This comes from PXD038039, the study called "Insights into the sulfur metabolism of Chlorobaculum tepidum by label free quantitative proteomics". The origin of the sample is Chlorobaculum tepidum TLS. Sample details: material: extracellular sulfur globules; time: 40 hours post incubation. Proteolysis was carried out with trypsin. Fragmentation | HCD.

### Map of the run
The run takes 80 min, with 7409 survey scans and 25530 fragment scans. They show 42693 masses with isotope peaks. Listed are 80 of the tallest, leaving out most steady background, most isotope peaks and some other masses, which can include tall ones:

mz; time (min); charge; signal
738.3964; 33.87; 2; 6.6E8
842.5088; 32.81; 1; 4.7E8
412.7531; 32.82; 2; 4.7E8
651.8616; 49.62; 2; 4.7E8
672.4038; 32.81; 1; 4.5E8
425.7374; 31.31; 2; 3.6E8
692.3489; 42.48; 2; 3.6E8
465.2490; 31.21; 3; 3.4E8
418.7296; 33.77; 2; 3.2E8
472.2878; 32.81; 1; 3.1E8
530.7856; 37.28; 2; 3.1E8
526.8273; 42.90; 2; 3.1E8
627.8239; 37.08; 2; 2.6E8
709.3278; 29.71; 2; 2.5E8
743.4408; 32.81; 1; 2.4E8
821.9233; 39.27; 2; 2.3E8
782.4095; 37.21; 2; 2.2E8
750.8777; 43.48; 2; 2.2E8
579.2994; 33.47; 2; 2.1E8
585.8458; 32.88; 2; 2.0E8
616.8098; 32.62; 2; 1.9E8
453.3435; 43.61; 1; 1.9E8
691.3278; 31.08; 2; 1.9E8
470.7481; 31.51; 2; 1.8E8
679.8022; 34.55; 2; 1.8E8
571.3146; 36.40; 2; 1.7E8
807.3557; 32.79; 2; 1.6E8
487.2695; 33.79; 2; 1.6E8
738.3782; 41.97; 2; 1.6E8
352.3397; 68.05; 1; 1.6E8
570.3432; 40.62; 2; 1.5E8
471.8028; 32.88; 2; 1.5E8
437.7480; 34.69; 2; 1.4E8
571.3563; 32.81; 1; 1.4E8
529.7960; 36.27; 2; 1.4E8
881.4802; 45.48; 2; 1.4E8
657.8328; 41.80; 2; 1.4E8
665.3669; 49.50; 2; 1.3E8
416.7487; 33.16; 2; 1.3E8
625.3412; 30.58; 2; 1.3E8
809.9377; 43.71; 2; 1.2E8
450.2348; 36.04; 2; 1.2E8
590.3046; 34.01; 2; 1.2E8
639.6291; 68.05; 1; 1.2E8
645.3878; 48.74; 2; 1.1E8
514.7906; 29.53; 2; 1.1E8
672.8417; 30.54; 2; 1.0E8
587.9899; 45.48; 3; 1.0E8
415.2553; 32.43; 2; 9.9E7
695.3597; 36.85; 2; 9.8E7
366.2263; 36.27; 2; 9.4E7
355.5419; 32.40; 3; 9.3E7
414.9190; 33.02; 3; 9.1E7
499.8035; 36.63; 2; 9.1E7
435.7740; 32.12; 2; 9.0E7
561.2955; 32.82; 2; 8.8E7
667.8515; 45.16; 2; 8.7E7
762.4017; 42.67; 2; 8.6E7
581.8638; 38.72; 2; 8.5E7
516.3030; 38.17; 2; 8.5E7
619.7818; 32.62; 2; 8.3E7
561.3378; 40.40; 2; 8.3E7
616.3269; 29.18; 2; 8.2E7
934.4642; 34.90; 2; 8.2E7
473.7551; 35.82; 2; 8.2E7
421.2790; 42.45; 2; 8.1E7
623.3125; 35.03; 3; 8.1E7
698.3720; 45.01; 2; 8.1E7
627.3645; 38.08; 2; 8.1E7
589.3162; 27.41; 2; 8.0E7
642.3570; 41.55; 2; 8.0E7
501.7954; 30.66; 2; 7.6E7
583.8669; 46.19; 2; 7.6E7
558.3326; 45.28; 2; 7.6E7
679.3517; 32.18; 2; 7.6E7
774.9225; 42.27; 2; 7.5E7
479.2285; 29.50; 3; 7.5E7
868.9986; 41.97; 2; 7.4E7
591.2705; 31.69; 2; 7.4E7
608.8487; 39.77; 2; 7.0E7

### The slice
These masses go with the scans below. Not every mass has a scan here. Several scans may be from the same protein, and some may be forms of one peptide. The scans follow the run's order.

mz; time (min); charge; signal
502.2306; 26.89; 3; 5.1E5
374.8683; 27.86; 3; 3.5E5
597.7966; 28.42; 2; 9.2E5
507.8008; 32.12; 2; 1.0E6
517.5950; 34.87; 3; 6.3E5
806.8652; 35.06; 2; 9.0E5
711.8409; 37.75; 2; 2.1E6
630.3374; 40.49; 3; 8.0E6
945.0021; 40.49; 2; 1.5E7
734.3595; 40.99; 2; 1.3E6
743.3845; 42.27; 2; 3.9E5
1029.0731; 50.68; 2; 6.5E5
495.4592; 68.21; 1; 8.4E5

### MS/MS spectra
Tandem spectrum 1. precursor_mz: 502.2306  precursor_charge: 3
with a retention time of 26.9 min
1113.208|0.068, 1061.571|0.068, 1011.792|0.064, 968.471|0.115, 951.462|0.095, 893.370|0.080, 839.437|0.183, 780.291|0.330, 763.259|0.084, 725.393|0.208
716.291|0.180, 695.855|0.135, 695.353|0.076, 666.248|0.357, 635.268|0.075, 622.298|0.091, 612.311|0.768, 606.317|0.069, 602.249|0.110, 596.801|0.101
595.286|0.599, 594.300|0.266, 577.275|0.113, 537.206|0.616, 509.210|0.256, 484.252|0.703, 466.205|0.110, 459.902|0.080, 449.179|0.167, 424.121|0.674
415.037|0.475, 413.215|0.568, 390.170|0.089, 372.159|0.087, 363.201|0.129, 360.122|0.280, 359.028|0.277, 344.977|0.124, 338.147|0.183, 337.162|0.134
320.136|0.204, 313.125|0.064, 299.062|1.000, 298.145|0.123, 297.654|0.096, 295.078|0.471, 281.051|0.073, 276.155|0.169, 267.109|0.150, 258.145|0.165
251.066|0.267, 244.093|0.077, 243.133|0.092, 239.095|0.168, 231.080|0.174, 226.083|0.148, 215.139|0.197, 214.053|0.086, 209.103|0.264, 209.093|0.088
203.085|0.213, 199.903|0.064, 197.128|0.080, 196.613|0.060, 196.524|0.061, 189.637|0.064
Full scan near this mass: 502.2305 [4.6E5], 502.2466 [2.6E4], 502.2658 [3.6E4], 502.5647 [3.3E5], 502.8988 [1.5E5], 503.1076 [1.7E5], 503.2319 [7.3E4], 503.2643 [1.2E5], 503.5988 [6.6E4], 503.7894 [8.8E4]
Peptide: M(ox)M(ox)EIENIQAHEK
P(correct): 0.99
Next best: n/a
From: Divinyl chlorophyllide a 8-vinyl-reductase, chloroplastic (CT0995, Q8KDQ0)
Peak assignments:
276.155,y2
413.215,y3
484.252,y4
612.311,y5
725.393,y6
363.201,y6++
839.437,y7
295.078,b2
424.121,b3
537.206,b4
666.248,b5
780.291,b6
893.370,b7
258.145,y2-H2O
594.300,y5-H2O
595.286,y5-NH3
297.654,y5-H2O++
298.145,y5-NH3++
951.462,y8-NH3
596.801,y10-H2O++
231.080,b2-CH4SO
360.122,b3-CH4SO
602.249,b5-CH4SO
716.291,b6-CH4SO
763.259,b6-NH3
509.210,a4
209.103,internal-AH
215.139,internal-EI-CO
226.083,internal-EN-H2O
243.133,internal-EI
244.093,internal-EN
267.109,internal-HE
320.136,internal-AHE-H2O
337.162,internal-QAH
338.147,internal-AHE
372.159,internal-M(ox)EI-H2O
390.170,internal-M(ox)EI
466.205,internal-QAHE

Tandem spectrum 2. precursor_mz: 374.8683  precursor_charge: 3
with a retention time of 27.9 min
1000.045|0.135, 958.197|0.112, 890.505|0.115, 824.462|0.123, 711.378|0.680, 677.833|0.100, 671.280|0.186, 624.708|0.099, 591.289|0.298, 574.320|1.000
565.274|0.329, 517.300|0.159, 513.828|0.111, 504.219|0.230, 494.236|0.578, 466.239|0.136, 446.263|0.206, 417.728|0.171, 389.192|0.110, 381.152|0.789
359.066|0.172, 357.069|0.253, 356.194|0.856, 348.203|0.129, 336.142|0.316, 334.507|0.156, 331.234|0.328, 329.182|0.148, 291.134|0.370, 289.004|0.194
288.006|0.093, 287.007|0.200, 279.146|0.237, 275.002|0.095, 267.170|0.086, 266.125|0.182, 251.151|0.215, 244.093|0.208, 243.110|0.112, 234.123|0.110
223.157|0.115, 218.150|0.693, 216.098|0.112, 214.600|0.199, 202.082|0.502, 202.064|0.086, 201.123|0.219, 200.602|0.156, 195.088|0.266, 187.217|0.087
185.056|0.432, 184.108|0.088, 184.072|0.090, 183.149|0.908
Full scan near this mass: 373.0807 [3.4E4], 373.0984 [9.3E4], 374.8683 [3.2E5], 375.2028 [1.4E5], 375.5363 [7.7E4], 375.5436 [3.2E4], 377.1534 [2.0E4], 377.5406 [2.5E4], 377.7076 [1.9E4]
Peptide: SNPIHGADLAK
P(correct): 0.99
Next best: n/a
From: Divinyl chlorophyllide a 8-vinyl-reductase, chloroplastic (CT0995, Q8KDQ0)
Peak assignments:
218.150,y2
331.234,y3
446.263,y4
517.300,y5
574.320,y6
711.378,y7
356.194,y7++
824.462,y8
202.082,b2
201.123,y2-NH3
184.072,b2-H2O
185.056,b2-NH3
244.093,internal-GAD
266.125,internal-HGA
348.203,internal-PIH
381.152,internal-HGAD
591.289,internal-PIHGAD

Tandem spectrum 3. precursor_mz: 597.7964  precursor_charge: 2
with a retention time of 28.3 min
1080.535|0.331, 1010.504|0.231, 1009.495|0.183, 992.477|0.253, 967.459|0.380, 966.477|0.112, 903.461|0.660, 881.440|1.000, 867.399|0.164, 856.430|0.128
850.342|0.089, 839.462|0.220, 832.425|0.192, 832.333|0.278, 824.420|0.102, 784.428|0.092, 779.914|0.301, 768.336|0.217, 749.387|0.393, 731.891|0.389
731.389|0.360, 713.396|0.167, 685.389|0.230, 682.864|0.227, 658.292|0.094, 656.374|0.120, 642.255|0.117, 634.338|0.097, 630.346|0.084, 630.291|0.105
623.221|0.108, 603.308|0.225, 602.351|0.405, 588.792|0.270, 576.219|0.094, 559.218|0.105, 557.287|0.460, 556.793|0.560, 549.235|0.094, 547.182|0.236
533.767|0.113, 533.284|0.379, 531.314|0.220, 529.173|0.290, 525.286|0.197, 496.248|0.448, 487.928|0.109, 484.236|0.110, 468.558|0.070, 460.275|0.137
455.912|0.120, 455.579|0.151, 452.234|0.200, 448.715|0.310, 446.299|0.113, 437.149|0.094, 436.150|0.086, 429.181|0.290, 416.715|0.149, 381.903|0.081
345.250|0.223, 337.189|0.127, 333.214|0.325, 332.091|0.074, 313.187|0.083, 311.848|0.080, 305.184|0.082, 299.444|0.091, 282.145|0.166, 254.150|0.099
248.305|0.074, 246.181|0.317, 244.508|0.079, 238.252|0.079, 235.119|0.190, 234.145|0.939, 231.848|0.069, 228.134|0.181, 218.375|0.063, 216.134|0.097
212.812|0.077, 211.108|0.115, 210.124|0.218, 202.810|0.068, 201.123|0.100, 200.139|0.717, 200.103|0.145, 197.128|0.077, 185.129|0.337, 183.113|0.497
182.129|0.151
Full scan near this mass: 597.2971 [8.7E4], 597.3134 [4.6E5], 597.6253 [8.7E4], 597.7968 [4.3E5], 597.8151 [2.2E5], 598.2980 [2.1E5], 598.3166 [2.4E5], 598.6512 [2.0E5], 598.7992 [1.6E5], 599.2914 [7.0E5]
Peptide: QVAM(ox)M(ox)AADVVK
P(correct): 0.99
Next best: n/a
From: Divinyl chlorophyllide a 8-vinyl-reductase, chloroplastic (CT0995, Q8KDQ0)
Peak assignments:
246.181,y2
345.250,y3
460.275,y4
531.314,y5
602.351,y6
749.387,y7
448.715,y8++
967.459,y9
484.236,y9++
533.767,y10++
228.134,b2
850.342,b8
685.389,y7-CH4SO
832.425,y8-CH4SO
416.715,y8-CH4SO++
903.461,y9-CH4SO
452.234,y9-CH4SO++
210.124,b2-H2O
211.108,b2-NH3
282.145,b3-NH3
429.181,b4-NH3
576.219,b5-NH3
832.333,b8-H2O
200.139,a2
588.792,parent-H2O++
437.149,internal-AM(ox)M(ox)A

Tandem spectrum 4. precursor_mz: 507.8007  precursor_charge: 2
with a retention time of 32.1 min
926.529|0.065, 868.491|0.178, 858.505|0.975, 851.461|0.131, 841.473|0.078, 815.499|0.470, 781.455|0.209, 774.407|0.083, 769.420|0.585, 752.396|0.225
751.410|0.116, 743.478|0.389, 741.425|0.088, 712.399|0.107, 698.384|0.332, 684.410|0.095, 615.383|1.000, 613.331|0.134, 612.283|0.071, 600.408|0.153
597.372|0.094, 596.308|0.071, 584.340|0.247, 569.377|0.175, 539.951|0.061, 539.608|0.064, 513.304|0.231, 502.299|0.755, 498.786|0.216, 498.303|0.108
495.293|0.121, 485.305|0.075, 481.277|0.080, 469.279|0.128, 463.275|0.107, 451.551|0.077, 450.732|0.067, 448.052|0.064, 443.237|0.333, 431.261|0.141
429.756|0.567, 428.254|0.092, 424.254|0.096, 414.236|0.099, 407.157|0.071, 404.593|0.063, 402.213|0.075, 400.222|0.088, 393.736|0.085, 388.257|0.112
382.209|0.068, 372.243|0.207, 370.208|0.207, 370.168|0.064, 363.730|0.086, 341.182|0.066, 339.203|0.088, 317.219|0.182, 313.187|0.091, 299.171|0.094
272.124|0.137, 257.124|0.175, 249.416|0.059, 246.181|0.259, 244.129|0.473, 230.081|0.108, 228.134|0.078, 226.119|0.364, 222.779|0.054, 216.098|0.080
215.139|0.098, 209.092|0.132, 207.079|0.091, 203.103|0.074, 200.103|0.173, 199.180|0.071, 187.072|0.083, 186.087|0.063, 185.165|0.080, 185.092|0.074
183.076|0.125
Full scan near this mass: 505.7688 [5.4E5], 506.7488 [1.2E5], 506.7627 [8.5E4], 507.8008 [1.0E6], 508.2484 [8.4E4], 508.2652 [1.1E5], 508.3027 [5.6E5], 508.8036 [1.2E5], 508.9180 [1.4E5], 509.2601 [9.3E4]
Peptide: LRAEIEGVK
P(correct): 0.35
Next best: n/a
Peak assignments:
246.181,y2
712.399,b6
769.420,b7
868.491,b8
414.236,y4-H2O
751.410,b7-H2O
752.396,b7-NH3
851.461,b8-NH3
741.425,a7
498.786,parent-H2O++

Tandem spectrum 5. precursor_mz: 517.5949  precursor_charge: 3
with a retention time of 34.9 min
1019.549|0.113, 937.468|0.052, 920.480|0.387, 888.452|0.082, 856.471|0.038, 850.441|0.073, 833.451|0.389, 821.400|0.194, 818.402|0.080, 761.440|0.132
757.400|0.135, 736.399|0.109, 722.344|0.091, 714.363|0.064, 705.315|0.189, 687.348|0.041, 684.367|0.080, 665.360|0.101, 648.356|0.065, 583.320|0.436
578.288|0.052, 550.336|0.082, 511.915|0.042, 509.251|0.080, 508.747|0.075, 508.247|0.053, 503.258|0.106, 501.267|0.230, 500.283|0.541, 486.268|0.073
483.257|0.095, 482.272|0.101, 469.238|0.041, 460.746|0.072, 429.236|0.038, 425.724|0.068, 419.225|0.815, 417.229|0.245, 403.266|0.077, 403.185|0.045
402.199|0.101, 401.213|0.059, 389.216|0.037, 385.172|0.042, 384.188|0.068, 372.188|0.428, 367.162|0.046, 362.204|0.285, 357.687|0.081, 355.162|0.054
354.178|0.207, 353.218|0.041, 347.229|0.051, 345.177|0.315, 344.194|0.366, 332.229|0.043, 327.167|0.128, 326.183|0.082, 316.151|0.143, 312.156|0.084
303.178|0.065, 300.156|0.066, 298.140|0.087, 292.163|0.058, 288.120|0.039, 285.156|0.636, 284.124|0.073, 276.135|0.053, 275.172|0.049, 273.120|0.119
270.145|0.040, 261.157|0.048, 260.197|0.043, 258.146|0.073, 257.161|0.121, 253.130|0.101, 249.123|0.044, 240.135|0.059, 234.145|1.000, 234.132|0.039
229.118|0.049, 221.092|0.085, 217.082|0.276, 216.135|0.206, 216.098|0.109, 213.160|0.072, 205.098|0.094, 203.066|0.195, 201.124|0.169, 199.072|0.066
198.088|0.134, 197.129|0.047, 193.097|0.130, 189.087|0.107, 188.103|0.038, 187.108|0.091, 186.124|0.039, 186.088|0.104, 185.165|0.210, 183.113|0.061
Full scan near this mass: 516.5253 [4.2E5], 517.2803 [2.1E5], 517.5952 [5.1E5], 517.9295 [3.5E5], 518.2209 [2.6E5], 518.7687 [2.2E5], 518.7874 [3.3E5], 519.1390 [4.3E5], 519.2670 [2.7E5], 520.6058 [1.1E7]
Peptide: SDLSEVSPADFAGKK
P(correct): 0.99
Next best: n/a
From: Thiol peroxidase (tpx, Q8KED5)
Peak assignments:
332.229,y3
403.266,y4
550.336,y5
665.360,y6
736.399,y7
833.451,y8
417.229,y8++
920.480,y9
460.746,y9++
1019.549,y10
203.066,b2
316.151,b3
403.185,b4
298.140,b3-H2O
385.172,b4-H2O
511.915,parent-NH3+++
Another precursor seems to contribute: FGFTPPNQK, 2+, precursor 518.27. Ions: b2 205.098, y2 275.172, y3 389.216, y4 486.268, y5 583.320, y6 684.367, y8 888.452

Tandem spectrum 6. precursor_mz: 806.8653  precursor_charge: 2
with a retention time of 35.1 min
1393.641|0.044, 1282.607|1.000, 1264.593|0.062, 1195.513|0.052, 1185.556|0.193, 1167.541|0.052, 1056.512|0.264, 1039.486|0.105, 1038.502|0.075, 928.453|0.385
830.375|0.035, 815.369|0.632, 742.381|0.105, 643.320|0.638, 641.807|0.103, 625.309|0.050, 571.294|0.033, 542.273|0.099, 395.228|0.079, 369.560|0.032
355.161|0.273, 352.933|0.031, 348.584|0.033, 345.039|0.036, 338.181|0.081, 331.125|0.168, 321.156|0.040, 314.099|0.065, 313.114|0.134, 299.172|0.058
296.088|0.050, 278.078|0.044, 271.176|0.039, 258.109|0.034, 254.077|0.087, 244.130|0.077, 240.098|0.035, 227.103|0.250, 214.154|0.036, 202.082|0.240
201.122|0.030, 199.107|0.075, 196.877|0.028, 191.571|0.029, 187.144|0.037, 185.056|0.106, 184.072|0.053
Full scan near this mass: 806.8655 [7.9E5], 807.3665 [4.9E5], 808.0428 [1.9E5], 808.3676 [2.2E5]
Peptide: NSEPEQLGDTGFYR
P(correct): 0.99
Next best: n/a
From: Uncharacterized protein (CT0880, Q8KE13)
Peak assignments:
338.181,y2
542.273,y4
643.320,y5
815.369,y7
928.453,y8
1056.512,y9
1185.556,y10
1282.607,y11
641.807,y11++
202.082,b2
331.125,b3
321.156,y2-NH3
625.309,y5-H2O
1038.502,y9-H2O
1039.486,y9-NH3
1167.541,y10-H2O
1264.593,y11-H2O
1393.641,y12-H2O
184.072,b2-H2O
185.056,b2-NH3
313.114,b3-H2O
314.099,b3-NH3
199.107,internal-EP-CO
227.103,internal-EP
240.098,internal-EQ-H2O
258.109,internal-EQ
299.172,internal-QLG
355.161,internal-PEQ

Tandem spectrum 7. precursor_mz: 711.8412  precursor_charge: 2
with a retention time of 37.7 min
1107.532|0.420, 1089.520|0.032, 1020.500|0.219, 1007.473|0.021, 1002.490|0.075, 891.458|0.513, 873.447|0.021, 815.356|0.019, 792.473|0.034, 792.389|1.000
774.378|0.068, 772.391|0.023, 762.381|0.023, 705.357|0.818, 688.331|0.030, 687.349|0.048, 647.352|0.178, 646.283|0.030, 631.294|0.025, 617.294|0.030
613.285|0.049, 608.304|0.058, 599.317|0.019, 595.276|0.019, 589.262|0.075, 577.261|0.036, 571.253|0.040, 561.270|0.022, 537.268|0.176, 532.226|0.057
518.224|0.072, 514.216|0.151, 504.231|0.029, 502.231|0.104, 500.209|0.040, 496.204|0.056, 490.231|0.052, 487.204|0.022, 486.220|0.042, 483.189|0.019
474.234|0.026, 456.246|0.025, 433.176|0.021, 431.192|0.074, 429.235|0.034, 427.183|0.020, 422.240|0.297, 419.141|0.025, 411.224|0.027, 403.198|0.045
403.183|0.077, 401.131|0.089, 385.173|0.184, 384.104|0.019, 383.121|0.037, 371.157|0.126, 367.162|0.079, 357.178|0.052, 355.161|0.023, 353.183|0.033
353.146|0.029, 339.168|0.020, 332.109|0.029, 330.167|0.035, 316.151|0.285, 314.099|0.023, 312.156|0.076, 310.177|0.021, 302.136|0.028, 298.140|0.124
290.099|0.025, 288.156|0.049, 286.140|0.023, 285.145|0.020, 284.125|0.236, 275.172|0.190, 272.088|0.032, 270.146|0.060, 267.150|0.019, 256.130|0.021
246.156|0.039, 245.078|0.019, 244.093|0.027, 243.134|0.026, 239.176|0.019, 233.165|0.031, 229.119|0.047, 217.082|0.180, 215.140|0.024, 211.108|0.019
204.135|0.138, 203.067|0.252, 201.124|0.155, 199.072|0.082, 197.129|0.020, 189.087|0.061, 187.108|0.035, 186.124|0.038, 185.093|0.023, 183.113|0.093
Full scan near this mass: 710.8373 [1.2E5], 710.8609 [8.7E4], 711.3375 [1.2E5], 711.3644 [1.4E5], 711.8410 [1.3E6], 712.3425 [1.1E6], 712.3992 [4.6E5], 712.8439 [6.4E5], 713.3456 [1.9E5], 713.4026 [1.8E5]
Relative to scan 5, this peptide measures about 128.10 Da lighter. Shared peaks include that scan's b2, b3 and b4. Moved by the same mass: scan 5's y3 to 204.135 (y2 here), y4 to 275.172 (y3 here), y5 to 422.240 (y4 here), y6 to 537.268 (y5 here), y7 to 608.304 (y6 here).
Peptide: SDLSEVSPADFAGK
P(correct): 0.99
Next best: n/a
From: Thiol peroxidase (tpx, Q8KED5)
Peak assignments:
204.135,y2
275.172,y3
422.240,y4
537.268,y5
608.304,y6
705.357,y7
353.183,y7++
792.389,y8
891.458,y9
1020.500,y10
1107.532,y11
203.067,b2
316.151,b3
403.183,b4
532.226,b5
631.294,b6
186.124,y2-H2O
187.108,y2-NH3
687.349,y7-H2O
688.331,y7-NH3
774.378,y8-H2O
873.447,y9-H2O
1002.490,y10-H2O
1089.520,y11-H2O
298.140,b3-H2O
385.173,b4-H2O
514.216,b5-H2O
613.285,b6-H2O
288.156,a3
504.231,a5
183.113,internal-LS-H2O
185.093,internal-SP
189.087,internal-SE-CO
199.072,internal-SE-H2O
201.124,internal-LS
217.082,internal-SE
229.119,internal-DL
256.130,internal-SPA
284.125,internal-PAD
312.156,internal-LSE-H2O
330.167,internal-LSE
371.157,internal-SPAD
429.235,internal-LSEV
431.192,internal-PADF
502.231,internal-PADFA

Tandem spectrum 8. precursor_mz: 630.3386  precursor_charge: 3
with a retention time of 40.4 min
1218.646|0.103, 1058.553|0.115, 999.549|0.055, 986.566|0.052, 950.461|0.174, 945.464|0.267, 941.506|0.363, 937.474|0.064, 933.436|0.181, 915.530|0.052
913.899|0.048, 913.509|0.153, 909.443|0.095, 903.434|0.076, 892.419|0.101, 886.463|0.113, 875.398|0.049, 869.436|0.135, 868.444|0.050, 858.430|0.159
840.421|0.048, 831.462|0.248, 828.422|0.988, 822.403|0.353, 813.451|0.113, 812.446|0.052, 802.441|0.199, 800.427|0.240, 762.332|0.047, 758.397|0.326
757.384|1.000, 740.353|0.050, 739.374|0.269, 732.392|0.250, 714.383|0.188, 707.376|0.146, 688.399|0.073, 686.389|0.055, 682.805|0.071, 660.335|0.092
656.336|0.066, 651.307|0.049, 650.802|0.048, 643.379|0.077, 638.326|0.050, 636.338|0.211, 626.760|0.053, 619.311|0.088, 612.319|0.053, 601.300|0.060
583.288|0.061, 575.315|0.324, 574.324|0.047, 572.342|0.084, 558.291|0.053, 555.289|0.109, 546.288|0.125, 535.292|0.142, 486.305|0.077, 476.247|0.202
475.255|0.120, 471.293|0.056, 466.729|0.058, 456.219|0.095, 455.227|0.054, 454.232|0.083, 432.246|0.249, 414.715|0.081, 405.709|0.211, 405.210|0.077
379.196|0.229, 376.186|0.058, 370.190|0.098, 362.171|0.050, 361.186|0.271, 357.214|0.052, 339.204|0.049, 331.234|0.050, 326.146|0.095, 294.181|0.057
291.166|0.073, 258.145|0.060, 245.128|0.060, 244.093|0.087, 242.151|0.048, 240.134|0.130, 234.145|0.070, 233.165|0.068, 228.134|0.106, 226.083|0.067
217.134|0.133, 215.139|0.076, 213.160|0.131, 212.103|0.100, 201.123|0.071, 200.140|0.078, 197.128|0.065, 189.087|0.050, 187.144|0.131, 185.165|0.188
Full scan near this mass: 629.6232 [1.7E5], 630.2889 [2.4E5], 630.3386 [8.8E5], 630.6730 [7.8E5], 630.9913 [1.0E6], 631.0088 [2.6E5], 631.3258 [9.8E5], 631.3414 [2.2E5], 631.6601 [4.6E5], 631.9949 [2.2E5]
Peptide: EKVDFIVLSTPNNPTSK
P(correct): 0.99
Next best: n/a
From: Histidinol-phosphate aminotransferase (hisC, Q8KD01)
Peak assignments:
234.145,y2
432.246,y4
546.288,y5
660.335,y6
757.384,y7
379.196,y7++
858.430,y8
945.464,y9
1058.553,y10
258.145,b2
357.214,b3
619.311,b5
732.392,b6
831.462,b7
739.374,y7-H2O
740.353,y7-NH3
370.190,y7-H2O++
840.421,y8-H2O
240.134,b2-H2O
339.204,b3-H2O
454.232,b4-H2O
601.300,b5-H2O
714.383,b6-H2O
813.451,b7-H2O
185.165,internal-IV-CO
189.087,internal-ST
201.123,internal-LS
212.103,internal-PN
213.160,internal-IV
326.146,internal-PNN
362.171,internal-VDF
376.186,internal-DFI
475.255,internal-VDFI
Another precursor seems to contribute: RPSDVTTAIQDATGM(ox)ALK, 3+, precursor 630.99. Ions: y3 331.234, b4 456.219, y5 535.292, b5 555.289, y6 636.338, b6 656.336, y7 707.376, y8 822.403, b8 828.422, b9 941.506, y9 950.461

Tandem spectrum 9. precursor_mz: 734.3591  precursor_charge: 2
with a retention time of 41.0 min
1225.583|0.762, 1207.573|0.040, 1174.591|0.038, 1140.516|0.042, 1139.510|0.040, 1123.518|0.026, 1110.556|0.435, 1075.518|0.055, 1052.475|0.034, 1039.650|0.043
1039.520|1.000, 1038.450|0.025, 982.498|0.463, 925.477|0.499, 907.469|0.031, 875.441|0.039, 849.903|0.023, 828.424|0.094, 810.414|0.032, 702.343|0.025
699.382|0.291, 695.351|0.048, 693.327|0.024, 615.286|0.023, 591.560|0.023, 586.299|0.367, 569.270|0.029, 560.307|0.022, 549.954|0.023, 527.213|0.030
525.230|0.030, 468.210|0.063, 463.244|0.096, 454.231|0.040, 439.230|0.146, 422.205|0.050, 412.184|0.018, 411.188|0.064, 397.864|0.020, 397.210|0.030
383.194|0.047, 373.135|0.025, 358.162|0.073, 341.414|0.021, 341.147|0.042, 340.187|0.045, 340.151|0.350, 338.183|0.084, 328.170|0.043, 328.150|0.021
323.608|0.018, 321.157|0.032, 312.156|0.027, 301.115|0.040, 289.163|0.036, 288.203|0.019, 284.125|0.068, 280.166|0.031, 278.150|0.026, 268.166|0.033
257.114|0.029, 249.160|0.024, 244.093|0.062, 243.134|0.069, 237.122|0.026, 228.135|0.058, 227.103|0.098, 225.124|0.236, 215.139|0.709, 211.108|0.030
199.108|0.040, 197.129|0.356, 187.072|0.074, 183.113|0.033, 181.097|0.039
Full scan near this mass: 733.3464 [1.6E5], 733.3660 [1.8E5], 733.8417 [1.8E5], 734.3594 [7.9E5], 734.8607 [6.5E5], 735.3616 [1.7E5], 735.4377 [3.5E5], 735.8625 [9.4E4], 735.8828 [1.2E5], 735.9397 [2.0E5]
Peptide: EIDAGGPEIFTYR
P(correct): 0.99
Next best: n/a
From: Divinyl chlorophyllide a 8-vinyl-reductase, chloroplastic (CT0995, Q8KDQ0)
Peak assignments:
338.183,y2
439.230,y3
586.299,y4
699.382,y5
828.424,y6
925.477,y7
463.244,y7++
982.498,y8
1039.520,y9
1110.556,y10
1225.583,y11
243.134,b2
358.162,b3
321.157,y2-NH3
422.205,y3-NH3
569.270,y4-NH3
810.414,y6-H2O
907.469,y7-H2O
1207.573,y11-H2O
225.124,b2-H2O
340.151,b3-H2O
411.188,b4-H2O
468.210,b5-H2O
525.230,b6-H2O
215.139,a2
187.072,internal-DA
199.108,internal-PE-CO
227.103,internal-PE
244.093,internal-DAG
284.125,internal-GPE
301.115,internal-DAGG
340.187,internal-PEI
341.147,internal-GGPE
397.210,internal-GPEI
412.184,internal-FTY

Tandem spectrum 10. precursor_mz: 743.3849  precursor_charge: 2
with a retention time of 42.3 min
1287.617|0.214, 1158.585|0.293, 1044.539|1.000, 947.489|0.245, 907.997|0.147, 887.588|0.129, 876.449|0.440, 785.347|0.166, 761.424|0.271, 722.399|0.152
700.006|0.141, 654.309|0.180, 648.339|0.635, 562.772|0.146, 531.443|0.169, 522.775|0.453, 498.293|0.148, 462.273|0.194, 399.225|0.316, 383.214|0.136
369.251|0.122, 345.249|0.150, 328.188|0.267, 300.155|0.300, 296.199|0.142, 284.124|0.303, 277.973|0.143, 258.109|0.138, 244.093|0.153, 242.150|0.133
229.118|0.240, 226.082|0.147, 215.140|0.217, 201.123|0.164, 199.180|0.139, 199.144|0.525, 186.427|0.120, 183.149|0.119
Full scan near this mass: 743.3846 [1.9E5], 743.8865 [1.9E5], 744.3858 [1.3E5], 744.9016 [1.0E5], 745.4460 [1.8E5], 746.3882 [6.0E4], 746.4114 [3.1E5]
Peptide: VVENPADIGEAMLK
P(correct): 0.99
Next best: n/a
From: Succinate--CoA ligase [ADP-forming] subunit alpha (sucD, Q8KFQ3)
Peak assignments:
462.273,y4
648.339,y6
761.424,y7
876.449,y8
947.489,y9
1044.539,y10
522.775,y10++
1158.585,y11
1287.617,y12
199.144,b2
328.188,b3
201.123,internal-VE-CO
226.082,internal-EN-H2O
229.118,internal-VE
244.093,internal-EN
258.109,internal-GEA
284.124,internal-PAD
300.155,internal-ADI

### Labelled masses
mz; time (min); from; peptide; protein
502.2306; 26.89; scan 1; M(ox)M(ox)EIENIQAHEK; Divinyl chlorophyllide a 8-vinyl-reductase, chloroplastic (Q8KDQ0)
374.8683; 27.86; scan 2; SNPIHGADLAK; Divinyl chlorophyllide a 8-vinyl-reductase, chloroplastic (Q8KDQ0)
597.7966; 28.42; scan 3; QVAM(ox)M(ox)AADVVK; Divinyl chlorophyllide a 8-vinyl-reductase, chloroplastic (Q8KDQ0)
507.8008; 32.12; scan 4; LRAEIEGVK (only a guess); -
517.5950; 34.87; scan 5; SDLSEVSPADFAGKK; tpx
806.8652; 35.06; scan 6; NSEPEQLGDTGFYR; Uncharacterized protein (Q8KE13)
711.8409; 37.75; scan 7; SDLSEVSPADFAGK; tpx
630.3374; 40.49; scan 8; EKVDFIVLSTPNNPTSK; hisC
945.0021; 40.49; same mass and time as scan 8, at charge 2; EKVDFIVLSTPNNPTSK; hisC
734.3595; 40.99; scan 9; EIDAGGPEIFTYR; Divinyl chlorophyllide a 8-vinyl-reductase, chloroplastic (Q8KDQ0)
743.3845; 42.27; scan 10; VVENPADIGEAMLK; sucD
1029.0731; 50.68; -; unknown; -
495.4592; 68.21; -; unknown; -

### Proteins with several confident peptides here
- Scans 1, 2, 3 and 9: 4 peptides of Divinyl chlorophyllide a 8-vinyl-reductase, chloroplastic (CT0995, Q8KDQ0). These scans cover residues 126-137, 183-193 and 205-228 of its 292 residues.
- Scans 5 and 7: 2 peptides of Thiol peroxidase (tpx, Q8KED5). These scans cover residues 34-48 of its 168 residues.